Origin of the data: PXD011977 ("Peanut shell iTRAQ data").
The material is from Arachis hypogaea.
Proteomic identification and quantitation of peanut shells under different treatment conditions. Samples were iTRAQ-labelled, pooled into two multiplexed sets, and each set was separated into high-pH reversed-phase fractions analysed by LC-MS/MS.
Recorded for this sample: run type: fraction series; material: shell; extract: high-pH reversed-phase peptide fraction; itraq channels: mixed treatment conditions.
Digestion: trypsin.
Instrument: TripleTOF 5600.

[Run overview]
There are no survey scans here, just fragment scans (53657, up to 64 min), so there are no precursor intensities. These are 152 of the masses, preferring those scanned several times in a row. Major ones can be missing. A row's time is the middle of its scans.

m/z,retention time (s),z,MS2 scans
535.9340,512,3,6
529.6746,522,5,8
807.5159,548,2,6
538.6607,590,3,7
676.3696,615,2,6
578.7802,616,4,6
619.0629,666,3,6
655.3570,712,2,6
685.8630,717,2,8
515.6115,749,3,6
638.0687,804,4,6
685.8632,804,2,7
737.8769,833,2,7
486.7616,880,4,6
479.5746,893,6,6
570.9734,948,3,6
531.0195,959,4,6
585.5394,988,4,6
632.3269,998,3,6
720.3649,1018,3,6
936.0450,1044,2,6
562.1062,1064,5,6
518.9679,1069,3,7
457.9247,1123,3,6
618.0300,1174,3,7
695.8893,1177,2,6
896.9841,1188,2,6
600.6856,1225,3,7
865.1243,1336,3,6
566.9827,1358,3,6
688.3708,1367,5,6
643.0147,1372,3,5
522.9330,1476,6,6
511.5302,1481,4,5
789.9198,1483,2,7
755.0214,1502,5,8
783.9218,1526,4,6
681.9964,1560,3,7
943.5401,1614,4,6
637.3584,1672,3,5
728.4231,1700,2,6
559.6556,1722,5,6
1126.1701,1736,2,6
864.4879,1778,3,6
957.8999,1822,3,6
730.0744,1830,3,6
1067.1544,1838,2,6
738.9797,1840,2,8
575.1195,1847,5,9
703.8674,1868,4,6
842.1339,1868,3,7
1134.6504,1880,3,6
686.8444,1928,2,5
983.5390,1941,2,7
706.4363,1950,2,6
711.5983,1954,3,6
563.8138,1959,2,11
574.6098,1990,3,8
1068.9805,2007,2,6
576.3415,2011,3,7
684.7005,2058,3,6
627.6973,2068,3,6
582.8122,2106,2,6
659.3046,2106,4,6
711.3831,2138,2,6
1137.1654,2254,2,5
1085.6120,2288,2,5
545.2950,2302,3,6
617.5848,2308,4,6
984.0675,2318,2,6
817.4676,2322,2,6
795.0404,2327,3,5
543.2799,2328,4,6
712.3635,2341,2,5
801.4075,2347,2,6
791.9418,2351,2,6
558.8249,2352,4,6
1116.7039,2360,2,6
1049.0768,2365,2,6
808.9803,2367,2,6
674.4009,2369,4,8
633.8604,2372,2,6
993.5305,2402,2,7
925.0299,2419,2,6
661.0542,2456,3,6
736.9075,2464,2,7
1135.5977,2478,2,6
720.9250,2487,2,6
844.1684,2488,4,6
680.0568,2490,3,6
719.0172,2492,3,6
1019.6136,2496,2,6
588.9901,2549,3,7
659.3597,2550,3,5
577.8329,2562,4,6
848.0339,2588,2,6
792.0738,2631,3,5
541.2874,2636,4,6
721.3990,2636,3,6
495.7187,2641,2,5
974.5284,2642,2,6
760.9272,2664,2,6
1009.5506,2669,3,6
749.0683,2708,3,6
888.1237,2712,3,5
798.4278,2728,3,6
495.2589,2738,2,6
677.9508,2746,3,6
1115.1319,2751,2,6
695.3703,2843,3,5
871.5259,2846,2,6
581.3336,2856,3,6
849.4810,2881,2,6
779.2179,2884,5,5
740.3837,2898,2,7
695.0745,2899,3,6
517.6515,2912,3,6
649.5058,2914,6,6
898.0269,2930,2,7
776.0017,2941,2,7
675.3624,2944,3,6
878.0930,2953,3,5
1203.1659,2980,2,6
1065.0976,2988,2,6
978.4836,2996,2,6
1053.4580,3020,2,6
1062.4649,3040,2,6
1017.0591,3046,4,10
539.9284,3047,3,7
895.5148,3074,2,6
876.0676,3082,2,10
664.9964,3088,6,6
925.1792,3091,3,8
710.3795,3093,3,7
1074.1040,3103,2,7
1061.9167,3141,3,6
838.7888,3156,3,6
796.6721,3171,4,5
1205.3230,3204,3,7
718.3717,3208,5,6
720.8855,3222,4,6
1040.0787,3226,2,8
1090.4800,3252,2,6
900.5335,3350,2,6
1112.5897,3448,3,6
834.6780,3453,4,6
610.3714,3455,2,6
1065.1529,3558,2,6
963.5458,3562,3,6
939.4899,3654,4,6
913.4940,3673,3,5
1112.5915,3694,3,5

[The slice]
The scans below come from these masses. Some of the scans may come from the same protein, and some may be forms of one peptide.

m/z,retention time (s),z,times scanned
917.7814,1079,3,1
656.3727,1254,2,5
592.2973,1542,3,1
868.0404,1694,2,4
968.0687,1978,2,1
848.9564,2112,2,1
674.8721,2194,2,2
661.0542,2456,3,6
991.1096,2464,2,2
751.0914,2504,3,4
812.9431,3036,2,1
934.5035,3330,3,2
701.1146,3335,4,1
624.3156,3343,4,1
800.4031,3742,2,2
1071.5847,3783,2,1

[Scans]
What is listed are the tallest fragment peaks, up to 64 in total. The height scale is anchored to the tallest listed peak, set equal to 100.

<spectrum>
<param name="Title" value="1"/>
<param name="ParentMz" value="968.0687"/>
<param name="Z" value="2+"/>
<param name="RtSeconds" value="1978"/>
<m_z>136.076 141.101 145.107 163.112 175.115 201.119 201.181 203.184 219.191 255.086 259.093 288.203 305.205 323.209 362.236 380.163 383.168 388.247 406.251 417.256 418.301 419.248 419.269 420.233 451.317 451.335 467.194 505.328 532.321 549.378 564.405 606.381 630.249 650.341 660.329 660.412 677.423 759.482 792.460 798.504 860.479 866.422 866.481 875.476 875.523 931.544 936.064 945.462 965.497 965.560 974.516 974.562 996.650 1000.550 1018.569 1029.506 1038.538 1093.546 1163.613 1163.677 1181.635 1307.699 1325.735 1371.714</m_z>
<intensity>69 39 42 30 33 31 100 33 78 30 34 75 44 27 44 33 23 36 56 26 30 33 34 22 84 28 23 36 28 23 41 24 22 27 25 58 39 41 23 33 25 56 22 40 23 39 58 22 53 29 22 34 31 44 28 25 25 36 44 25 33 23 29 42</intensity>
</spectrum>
Marked peaks: 451.317 y1 +K(+304.21), 564.405 y2 +L, 798.504 y4 +YA, 996.650 y6 +VV, 505.328 b2 +(+304.21)-TV, 606.381 b3 +T, 677.423 b4 +A, 1038.538 b7 +M(+15.99)DV, 1371.714 b10 +VYA, 875.476 b6-CH4SO, 936.064 precursor-CH4SO^2, 136.076 imm(Y)
Sequence: (+304.21)-TVTAM(+15.99)DVVYALK(+304.21)
Assignment confidence: firm

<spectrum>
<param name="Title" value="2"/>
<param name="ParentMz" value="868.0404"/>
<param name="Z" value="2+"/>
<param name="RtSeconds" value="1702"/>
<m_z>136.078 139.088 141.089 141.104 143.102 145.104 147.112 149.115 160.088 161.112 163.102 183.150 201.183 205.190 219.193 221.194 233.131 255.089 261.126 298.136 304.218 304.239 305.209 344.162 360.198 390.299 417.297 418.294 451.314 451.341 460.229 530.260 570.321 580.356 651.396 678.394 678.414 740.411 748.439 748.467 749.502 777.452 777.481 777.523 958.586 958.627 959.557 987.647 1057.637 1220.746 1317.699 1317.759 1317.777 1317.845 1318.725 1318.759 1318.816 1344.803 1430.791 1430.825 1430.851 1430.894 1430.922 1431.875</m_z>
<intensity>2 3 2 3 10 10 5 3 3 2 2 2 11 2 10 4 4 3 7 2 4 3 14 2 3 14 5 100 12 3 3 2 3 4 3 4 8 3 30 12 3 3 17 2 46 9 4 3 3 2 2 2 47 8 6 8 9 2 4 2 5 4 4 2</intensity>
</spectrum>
Marked peaks: 451.314 y1 +K(+304.21), 580.356 y2 +E, 651.396 y3 +A, 748.439 y4 +P, 958.586 y6 +PL, 1057.637 y7 +V, 1317.777 y9 +PY, 418.294 b1 +(+304.21)-L, 678.414 b3 +PY, 777.481 b4 +V, 390.299 a1, 298.136 internal PAE, 136.078 imm(Y), 305.209 cleaved tag
Sequence: (+304.21)-LPYVPLPAEK(+304.21)
Assignment confidence: firm

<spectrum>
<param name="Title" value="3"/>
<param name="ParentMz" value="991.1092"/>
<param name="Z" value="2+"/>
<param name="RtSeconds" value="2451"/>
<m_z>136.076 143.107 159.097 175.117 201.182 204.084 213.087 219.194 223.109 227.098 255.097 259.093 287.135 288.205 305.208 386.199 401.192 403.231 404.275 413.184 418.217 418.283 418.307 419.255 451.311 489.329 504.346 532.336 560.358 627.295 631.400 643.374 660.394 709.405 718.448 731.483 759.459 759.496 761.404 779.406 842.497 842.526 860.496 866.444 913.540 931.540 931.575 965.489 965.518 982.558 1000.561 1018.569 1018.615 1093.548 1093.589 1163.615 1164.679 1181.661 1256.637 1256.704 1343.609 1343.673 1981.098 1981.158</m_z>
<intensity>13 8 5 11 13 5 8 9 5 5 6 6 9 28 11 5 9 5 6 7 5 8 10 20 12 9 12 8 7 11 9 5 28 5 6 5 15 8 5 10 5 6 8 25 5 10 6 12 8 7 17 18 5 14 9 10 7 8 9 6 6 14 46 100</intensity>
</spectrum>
Marked peaks: 451.311 y1 +K(+304.21), 709.405 y3 +EE, 1164.679 y7, 489.329 b2 +(+304.21)-LA, 631.400 b4 +AA, 718.448 b5 +S, 1018.615 y6-H2O
Sequence: (+304.21)-LAAASVQTLLEEK(+304.21)
Assignment confidence: good

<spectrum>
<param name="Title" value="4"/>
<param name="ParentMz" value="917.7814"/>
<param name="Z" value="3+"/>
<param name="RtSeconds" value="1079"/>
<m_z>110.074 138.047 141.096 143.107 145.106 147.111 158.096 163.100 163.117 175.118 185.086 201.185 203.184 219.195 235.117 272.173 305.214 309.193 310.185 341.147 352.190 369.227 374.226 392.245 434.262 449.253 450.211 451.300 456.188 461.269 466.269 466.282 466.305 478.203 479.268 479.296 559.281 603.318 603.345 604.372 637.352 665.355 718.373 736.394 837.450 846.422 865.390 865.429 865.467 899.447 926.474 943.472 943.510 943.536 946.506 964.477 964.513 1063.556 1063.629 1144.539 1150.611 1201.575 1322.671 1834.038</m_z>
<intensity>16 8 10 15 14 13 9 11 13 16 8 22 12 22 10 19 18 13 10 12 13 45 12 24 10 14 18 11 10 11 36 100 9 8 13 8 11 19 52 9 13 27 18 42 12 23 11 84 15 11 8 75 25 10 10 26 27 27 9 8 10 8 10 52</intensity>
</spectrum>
Marked peaks: 175.118 y1 +R, 272.173 y2 +P, 369.227 y3 +P, 466.282 y4 +P, 603.345 y5 +H, 718.373 y6 +D, 846.422 y7 +Q, 943.472 y8 +P, 392.245 b1 +(+304.21)-S, 479.268 b2 +S, 665.355 b3 +W, 736.394 b4 +A, 865.429 b5 +E, 964.513 b6 +V, 1063.556 b7 +V, 1150.611 b8 +S, 1322.671 b10 +GD, 158.096 y1-NH3, 449.253 y4-NH3, 461.269 b2-H2O, 946.506 b6-H2O, 637.352 a3, 341.147 internal QDP, 478.203 internal PQDH, 110.074 imm(H), 305.214 cleaved tag
Sequence: (+304.21)-SSWAEVVSGDQDQDPQDHPPPR
Assignment confidence: firm

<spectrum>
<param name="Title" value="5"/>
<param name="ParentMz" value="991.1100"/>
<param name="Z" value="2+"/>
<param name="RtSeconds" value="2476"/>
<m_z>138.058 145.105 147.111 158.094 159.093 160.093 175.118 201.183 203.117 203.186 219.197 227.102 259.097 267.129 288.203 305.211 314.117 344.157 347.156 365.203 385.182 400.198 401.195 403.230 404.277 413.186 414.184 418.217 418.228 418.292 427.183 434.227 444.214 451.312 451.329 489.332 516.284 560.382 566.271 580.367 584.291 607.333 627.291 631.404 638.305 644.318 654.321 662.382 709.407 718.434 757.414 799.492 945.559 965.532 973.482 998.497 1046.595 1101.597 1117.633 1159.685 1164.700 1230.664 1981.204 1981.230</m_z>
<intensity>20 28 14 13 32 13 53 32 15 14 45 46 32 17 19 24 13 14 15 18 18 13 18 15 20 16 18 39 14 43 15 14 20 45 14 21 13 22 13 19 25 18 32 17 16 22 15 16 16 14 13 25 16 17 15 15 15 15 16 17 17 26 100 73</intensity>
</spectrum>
Same precursor as scan 3 and at about the same time. The peaks in common include scan 3's b2, b4, b5, y1, y3 and y7.
Marked peaks: 451.312 y1 +K(+304.21), 580.367 y2 +E, 709.407 y3 +E, 1164.700 y7, 418.292 b1 +(+304.21)-L, 489.332 b2 +A, 560.382 b3 +A, 631.404 b4 +A, 718.434 b5 +S, 945.559 b7 +VQ, 1046.595 b8 +T, 1159.685 b9 +L, 799.492 b6-H2O, 305.211 cleaved tag
Sequence: (+304.21)-LAAASVQTLLEEK(+304.21)
Assignment confidence: firm

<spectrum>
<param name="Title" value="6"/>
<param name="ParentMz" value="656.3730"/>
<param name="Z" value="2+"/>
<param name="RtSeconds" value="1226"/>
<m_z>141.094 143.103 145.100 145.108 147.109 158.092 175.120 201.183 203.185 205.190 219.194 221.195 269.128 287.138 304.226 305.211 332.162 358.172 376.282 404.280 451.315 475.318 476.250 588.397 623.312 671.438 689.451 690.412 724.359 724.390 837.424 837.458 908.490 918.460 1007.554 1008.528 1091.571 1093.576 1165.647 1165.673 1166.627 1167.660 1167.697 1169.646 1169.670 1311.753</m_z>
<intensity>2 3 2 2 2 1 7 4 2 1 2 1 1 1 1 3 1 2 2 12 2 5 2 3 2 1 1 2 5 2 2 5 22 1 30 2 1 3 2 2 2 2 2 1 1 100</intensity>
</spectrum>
Marked peaks: 175.120 y1 +R, 476.250 y4 +TAE, 623.312 y5 +F, 724.359 y6 +T, 837.458 y7 +L, 908.490 y8 +A, 404.280 b1 +(+304.21)-V, 475.318 b2 +A, 588.397 b3 +L, 689.451 b4 +T, 158.092 y1-NH3, 287.138 y2-NH3, 358.172 y3-NH3, 671.438 b4-H2O, 376.282 a1, 1311.753 precursor, 305.211 cleaved tag
Sequence: (+304.21)-VALTFTAER
Assignment confidence: firm

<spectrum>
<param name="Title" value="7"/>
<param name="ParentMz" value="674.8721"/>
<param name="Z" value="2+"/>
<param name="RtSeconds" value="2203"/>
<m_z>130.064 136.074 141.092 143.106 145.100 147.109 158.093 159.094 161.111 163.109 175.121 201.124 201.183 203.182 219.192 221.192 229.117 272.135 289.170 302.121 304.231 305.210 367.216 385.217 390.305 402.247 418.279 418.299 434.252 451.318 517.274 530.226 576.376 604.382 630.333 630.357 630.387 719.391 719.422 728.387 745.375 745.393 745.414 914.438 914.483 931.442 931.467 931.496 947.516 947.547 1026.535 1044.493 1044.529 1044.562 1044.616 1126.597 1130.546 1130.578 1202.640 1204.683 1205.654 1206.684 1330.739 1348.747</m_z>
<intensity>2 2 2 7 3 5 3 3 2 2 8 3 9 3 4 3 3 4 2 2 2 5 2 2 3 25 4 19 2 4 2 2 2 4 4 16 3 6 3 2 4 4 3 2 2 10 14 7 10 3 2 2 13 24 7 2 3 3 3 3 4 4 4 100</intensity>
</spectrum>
Marked peaks: 175.121 y1 +R, 402.247 y3 +LN, 517.274 y4 +D, 630.357 y5 +L, 745.375 y6 +D, 931.467 y7 +W, 418.299 b1 +(+304.21)-L, 604.382 b2 +W, 719.391 b3 +D, 947.516 b5 +LD, 158.093 y1-NH3, 272.135 y2-NH3, 385.217 y3-NH3, 914.438 y7-NH3, 390.305 a1, 576.376 a2, 530.226 internal WDLD, 159.094 imm(W)
Sequence: (+304.21)-LWDLDLNR
Assignment confidence: firm

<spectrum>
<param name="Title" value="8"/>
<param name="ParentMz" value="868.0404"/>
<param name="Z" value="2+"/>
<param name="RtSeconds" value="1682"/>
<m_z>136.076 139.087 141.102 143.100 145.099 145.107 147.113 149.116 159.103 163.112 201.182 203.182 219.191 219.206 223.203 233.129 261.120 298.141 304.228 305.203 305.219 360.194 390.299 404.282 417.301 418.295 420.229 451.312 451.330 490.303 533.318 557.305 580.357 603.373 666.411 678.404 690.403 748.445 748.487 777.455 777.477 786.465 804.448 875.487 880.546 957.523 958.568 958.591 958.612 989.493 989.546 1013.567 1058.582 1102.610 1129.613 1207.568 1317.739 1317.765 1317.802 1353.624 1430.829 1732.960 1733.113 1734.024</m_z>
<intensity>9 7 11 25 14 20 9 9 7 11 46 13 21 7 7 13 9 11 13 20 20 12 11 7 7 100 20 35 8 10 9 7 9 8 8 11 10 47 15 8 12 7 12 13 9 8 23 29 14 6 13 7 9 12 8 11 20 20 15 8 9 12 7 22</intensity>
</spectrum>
The same precursor as scan 2 and at about the same time. Shared peaks include that scan's b1, b3, b4, y1, y2, y4 and y9.
Marked peaks: 451.312 y1 +K(+304.21), 580.357 y2 +E, 748.445 y4 +PA, 1317.765 y9, 418.295 b1 +(+304.21)-L, 678.404 b3 +PY, 777.477 b4 +V, 390.299 a1, 136.076 imm(Y)
Sequence: (+304.21)-LPYVPLPAEK(+304.21)
Assignment confidence: firm
Likely co-fragmented peptide: (+304.21)-ANLSNANLEGALATGNTSFK(+304.21)/3 at m/z 867.82, with 603.373 b3, 690.403 b4, 786.465 y4, 804.448 b5, 875.487 b6, 957.523 y6, 1102.610 b8, 1129.613 y8

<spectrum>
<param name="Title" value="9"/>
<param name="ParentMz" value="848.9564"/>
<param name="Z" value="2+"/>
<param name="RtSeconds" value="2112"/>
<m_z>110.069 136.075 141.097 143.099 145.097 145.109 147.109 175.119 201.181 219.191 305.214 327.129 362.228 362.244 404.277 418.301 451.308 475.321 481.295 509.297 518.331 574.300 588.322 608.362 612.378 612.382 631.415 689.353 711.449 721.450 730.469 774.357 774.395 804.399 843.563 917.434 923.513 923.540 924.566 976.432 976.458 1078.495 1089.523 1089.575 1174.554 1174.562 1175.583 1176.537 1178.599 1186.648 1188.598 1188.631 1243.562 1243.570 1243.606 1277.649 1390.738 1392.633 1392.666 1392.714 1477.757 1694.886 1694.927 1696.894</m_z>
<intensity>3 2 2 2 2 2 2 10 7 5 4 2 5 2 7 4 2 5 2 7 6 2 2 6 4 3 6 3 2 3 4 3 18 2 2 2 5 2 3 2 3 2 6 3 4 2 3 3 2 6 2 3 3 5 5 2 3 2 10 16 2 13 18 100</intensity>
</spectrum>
Marked peaks: 175.119 y1 +R, 774.395 y6, 976.458 y8 +SD, 1089.523 y9 +I, 1188.598 y10 +V, 362.228 b1 +(+304.21)-G, 509.297 b2 +F, 608.362 b3 +V, 721.450 b4 +I, 923.513 b6 +SD, 1277.649 b9-NH3, 1390.738 b10-NH3, 1696.894 precursor
Sequence: (+304.21)-GFVISDWQGIDR
Assignment confidence: firm

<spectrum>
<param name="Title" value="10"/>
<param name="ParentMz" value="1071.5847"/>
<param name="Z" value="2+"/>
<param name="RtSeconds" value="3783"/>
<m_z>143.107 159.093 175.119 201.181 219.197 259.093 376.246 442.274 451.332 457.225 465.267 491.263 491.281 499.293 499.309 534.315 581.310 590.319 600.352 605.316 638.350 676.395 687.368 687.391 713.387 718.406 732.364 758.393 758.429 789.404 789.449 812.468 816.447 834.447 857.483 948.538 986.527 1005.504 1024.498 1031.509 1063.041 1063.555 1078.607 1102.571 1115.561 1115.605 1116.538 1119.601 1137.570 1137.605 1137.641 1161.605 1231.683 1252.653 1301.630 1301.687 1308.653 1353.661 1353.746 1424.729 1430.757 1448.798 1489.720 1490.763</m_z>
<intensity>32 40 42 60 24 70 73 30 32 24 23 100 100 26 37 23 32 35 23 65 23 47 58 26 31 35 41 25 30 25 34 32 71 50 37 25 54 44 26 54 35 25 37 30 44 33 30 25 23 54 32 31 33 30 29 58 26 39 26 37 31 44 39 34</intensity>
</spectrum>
Marked peaks: 175.119 y1 +R, 491.263 y4 +TQS, 1137.605 y9, 1252.653 y10 +D, 1353.661 y11 +T, 1424.729 y12 +A, 376.246 b1 +(+304.21)-A, 491.281 b2 +D, 605.316 b3 +N, 718.406 b4 +L, 789.449 b5 +A, 1005.504 b7 +TD, 1231.683 b9 +IL, 1119.601 y9-H2O, 1301.687 b10-NH3, 1063.041 precursor-NH3^2, 159.093 imm(W)
Sequence: (+304.21)-ADNLATDILSWFTQSR
Assignment confidence: firm

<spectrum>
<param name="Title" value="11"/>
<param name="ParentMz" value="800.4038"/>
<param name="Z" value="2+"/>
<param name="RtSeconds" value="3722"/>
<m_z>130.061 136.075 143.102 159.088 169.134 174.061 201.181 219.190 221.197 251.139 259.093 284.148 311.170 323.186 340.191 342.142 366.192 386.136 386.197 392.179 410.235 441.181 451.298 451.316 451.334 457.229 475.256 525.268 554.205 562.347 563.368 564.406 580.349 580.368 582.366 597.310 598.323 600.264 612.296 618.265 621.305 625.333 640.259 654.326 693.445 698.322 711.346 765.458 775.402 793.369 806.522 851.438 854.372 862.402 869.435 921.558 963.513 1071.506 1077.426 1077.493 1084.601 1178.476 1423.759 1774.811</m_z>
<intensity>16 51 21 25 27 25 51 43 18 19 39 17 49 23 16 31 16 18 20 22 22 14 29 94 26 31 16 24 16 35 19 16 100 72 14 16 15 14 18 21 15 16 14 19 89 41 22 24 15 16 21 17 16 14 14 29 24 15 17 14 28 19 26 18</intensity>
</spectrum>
Marked peaks: none made
Sequence: not identified

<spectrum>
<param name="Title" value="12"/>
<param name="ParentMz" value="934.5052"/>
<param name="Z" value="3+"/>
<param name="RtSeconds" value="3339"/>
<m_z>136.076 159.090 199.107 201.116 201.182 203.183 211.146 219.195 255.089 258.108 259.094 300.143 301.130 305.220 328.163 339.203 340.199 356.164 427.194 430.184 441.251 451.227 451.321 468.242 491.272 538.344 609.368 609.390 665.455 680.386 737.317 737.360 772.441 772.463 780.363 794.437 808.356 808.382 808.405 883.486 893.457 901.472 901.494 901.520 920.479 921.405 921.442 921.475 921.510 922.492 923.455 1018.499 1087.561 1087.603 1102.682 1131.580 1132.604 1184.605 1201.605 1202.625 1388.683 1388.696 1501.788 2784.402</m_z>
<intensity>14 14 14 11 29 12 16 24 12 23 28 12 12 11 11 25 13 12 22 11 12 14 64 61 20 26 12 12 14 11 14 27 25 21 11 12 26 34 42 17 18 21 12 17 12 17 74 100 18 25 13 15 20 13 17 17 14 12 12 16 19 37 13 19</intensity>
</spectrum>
Marked peaks: 451.321 y1 +K(+304.21), 538.344 y2 +S, 609.390 y3 +A, 772.441 y4 +Y, 901.494 y5 +E, 1087.561 y6 +W, 1201.605 y7 +N, 491.272 b2 +(+304.21)-AD, 808.382 b5 +MDA, 921.475 b6 +L, 1018.499 b7 +P, 1131.580 b8 +L, 1388.696 b10 +QE, 1501.788 b11 +L, 883.486 y5-H2O, 1184.605 y7-NH3, 339.203 internal PLQ, 468.242 internal PLQE, 136.076 imm(Y), 159.090 imm(W)
Sequence: (+304.21)-ADMDALPLQELVNWEYASK(+304.21)
Assignment confidence: firm

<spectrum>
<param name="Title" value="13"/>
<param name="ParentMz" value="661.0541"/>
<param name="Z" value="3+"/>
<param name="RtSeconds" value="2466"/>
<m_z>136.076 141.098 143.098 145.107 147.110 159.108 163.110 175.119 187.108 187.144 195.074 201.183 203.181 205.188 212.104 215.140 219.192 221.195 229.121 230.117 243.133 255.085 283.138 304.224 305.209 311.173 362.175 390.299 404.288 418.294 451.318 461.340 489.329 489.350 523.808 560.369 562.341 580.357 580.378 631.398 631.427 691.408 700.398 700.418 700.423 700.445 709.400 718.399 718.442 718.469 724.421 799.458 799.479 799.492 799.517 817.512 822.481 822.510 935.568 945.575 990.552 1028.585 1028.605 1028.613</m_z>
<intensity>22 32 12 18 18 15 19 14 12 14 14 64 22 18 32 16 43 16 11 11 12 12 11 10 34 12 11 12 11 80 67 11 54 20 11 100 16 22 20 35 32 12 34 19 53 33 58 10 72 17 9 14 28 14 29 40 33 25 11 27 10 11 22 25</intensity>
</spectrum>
Same neutral mass as scan 3, in a different charge state and at about the same time. The peaks in common include scan 3's b2, b4, b5, y1 and y3.
Marked peaks: 451.318 y1 +K(+304.21), 580.357 y2 +E, 709.400 y3 +E, 822.481 y4 +L, 935.568 y5 +L, 418.294 b1 +(+304.21)-L, 489.329 b2 +A, 560.369 b3 +A, 631.398 b4 +A, 718.442 b5 +S, 817.512 b6 +V, 945.575 b7 +Q, 562.341 y2-H2O, 700.423 b5-H2O, 799.492 b6-H2O, 1028.605 b8-H2O, 390.299 a1, 461.340 a2, 187.108 internal SV, 187.144 internal TL-CO, 215.140 internal TL, 243.133 internal LE, 305.209 cleaved tag
Sequence: (+304.21)-LAAASVQTLLEEK(+304.21)
Assignment confidence: firm

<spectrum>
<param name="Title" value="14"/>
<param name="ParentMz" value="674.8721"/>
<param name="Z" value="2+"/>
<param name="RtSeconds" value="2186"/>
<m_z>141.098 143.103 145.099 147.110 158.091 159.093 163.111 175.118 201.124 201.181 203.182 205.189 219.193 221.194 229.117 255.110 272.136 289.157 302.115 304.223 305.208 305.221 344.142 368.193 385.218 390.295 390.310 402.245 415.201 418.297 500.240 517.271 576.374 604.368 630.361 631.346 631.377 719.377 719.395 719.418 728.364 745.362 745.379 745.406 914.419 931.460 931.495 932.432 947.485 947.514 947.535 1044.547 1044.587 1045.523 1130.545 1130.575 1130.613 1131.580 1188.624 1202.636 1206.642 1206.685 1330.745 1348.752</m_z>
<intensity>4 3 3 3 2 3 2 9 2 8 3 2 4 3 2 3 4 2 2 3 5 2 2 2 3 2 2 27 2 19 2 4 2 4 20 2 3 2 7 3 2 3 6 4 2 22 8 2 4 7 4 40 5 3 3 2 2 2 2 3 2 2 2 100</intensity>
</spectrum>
The same precursor as scan 7 and at about the same time. Shared peaks include that scan's b3, b5, y1, y3, y4, y5, y6 and y7.
Marked peaks: 175.118 y1 +R, 289.157 y2 +N, 402.245 y3 +L, 517.271 y4 +D, 630.361 y5 +L, 745.379 y6 +D, 931.460 y7 +W, 418.297 b1 +(+304.21)-L, 604.368 b2 +W, 719.395 b3 +D, 947.514 b5 +LD, 158.091 y1-NH3, 272.136 y2-NH3, 385.218 y3-NH3, 500.240 y4-NH3, 728.364 y6-NH3, 914.419 y7-NH3, 390.295 a1, 576.374 a2, 1348.752 precursor, 344.142 internal DLD, 159.093 imm(W)
Sequence: (+304.21)-LWDLDLNR
Assignment confidence: firm

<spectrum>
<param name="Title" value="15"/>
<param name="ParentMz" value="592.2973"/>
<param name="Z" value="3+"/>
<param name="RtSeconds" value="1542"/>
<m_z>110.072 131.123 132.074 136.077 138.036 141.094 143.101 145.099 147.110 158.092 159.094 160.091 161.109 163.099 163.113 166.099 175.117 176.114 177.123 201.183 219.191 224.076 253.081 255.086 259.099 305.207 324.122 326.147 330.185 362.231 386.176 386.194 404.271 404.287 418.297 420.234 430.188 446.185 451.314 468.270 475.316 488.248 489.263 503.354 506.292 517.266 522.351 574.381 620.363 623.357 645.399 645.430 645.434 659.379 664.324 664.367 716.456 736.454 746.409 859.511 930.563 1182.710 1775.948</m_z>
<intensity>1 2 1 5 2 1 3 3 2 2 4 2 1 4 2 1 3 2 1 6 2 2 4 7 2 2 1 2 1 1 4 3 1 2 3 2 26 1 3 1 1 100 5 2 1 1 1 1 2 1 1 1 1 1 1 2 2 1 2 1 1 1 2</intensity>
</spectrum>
Marked peaks: 175.117 y1 +R, 418.297 b1 +(+304.21)-I, 664.367 b3 +MD, 158.092 y1-NH3, 110.072 imm(H)
Sequence: (+304.21)-IMDLPQFQGEHR
Assignment confidence: tentative

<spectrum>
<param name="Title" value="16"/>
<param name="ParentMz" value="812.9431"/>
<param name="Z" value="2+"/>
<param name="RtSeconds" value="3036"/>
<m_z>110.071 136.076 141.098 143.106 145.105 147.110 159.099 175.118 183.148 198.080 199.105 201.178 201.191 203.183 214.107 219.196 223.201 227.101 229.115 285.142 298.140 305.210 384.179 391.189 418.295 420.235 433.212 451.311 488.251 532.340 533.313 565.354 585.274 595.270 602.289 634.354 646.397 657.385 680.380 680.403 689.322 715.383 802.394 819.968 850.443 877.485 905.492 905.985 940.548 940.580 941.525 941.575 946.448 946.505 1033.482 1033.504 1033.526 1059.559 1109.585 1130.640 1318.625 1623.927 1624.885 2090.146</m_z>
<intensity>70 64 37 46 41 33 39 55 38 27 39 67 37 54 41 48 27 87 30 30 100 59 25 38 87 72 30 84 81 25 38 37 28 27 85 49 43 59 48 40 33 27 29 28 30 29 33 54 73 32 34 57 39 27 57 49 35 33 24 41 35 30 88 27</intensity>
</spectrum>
Marked peaks: none made
Sequence: unidentified

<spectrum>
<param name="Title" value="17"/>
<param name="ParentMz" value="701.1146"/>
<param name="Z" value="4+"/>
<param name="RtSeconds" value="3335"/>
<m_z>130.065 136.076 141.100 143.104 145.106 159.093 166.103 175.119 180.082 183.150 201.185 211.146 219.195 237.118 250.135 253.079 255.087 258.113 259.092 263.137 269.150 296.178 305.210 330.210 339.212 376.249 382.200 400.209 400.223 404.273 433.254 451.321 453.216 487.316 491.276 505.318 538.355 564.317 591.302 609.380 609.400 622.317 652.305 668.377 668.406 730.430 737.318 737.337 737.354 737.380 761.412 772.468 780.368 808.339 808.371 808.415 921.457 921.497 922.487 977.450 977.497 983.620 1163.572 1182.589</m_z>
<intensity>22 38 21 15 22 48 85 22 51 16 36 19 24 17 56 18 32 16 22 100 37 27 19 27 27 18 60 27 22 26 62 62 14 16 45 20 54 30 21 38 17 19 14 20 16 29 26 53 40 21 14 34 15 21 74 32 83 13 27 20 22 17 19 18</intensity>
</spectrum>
Same neutral mass as scan 12, at another charge and at about the same time. The peaks in common include scan 12's b2, b5, b6, y1, y2 and y3.
Marked peaks: 451.321 y1 +K(+304.21), 538.355 y2 +S, 609.380 y3 +A, 376.249 b1 +(+304.21)-A, 491.276 b2 +D, 622.317 b3 +M, 737.337 b4 +D, 808.371 b5 +A, 921.457 b6 +L, 136.076 imm(Y), 159.093 imm(W), 305.210 cleaved tag
Sequence: (+304.21)-ADMDALPLQELVNWEYASK(+304.21)
Assignment confidence: firm

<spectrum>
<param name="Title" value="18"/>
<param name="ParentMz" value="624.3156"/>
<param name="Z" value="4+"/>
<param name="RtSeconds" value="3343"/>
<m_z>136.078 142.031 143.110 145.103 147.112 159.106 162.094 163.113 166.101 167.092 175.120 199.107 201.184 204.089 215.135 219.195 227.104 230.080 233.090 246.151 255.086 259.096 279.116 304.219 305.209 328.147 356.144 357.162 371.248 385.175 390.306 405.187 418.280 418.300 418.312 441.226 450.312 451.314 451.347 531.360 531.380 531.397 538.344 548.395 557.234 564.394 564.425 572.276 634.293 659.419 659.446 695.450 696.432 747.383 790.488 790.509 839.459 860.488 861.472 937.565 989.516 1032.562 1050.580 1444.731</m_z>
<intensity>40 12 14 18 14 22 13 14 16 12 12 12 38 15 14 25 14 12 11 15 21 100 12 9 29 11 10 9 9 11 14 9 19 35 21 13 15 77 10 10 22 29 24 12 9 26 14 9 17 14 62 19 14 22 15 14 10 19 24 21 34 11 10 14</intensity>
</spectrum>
Marked peaks: 451.314 y1 +K(+304.21), 564.394 y2 +L, 695.450 y3 +M, 1050.580 y6 +PEE, 418.300 b1 +(+304.21)-L, 531.380 b2 +I, 659.446 b3 +Q, 790.488 b4 +M, 937.565 b5 +F, 1444.731 b9, 1032.562 y6-H2O, 390.306 a1, 136.078 imm(Y)
Sequence: (+304.21)-LIQMFYNDDPEEMLK(+304.21)
Assignment confidence: firm

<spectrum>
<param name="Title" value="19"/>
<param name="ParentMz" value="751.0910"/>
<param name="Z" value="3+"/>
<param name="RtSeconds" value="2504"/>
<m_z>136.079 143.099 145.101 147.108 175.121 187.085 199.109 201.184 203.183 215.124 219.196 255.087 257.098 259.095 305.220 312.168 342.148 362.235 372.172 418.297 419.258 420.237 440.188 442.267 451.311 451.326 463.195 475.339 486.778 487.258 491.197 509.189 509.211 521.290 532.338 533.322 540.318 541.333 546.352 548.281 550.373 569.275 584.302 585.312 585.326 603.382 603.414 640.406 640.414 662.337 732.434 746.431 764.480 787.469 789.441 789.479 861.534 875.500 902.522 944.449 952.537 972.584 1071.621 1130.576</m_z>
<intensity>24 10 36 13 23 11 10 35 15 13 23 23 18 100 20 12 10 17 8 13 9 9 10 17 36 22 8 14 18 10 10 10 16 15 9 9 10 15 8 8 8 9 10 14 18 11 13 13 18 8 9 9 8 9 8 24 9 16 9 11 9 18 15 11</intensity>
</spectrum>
Marked peaks: none made
Sequence: not identified

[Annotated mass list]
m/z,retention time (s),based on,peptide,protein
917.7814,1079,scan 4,(+304.21)-SSWAEVVSGDQDQDPQDHPPPR,EndoU domain-containing protein (A0A445ESH5)
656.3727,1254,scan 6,(+304.21)-VALTFTAER,C2 domain-containing protein (A0A445ADP2)
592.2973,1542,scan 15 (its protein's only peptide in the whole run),(+304.21)-IMDLPQFQGEHR (uncertain),"Mannosyl-oligosaccharide glucosidase (A0A444ZS71), if the peptide is right (rests on one peptide)"
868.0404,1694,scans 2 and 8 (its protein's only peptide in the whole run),(+304.21)-LPYVPLPAEK(+304.21),4-hydroxy-tetrahydrodipicolinate synthase (A0A444XWV8) (rests on one peptide)
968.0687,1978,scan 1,(+304.21)-TVTAM(+15.99)DVVYALK(+304.21),Histone H4 (A0A445AFU6)
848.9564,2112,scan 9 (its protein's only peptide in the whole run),(+304.21)-GFVISDWQGIDR,Beta-glucosidase (A0A444X9W2) (rests on one peptide)
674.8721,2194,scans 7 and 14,(+304.21)-LWDLDLNR,EndoU domain-containing protein (A0A445ESH5)
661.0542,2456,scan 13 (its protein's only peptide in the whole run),(+304.21)-LAAASVQTLLEEK(+304.21),WEB family protein (A0A445A763) (rests on one peptide)
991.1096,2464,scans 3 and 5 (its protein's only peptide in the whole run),(+304.21)-LAAASVQTLLEEK(+304.21),WEB family protein (A0A445A763) (rests on one peptide)
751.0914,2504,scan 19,no label,-
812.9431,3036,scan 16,no label,-
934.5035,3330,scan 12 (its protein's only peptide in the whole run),(+304.21)-ADMDALPLQELVNWEYASK(+304.21),Peptidase M20 dimerisation domain-containing protein (A0A445B644) (rests on one peptide)
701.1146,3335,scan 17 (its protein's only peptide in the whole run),(+304.21)-ADMDALPLQELVNWEYASK(+304.21),Peptidase M20 dimerisation domain-containing protein (A0A445B644) (rests on one peptide)
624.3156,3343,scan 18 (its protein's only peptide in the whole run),(+304.21)-LIQMFYNDDPEEMLK(+304.21),Vacuolar protein sorting-associated protein 35 (A0A444WUN3) (rests on one peptide)
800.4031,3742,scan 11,no label,-
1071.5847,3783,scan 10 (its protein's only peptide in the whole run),(+304.21)-ADNLATDILSWFTQSR,Pre-rRNA-processing protein TSR2 homolog (A0A445BKL6) (rests on one peptide)

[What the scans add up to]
- Scans 4, 7 and 14: 2 peptides of EndoU domain-containing protein (Ahy_A01g003060, A0A445ESH5). These scans cover residues 34-55 and 189-196 of its 446 residues.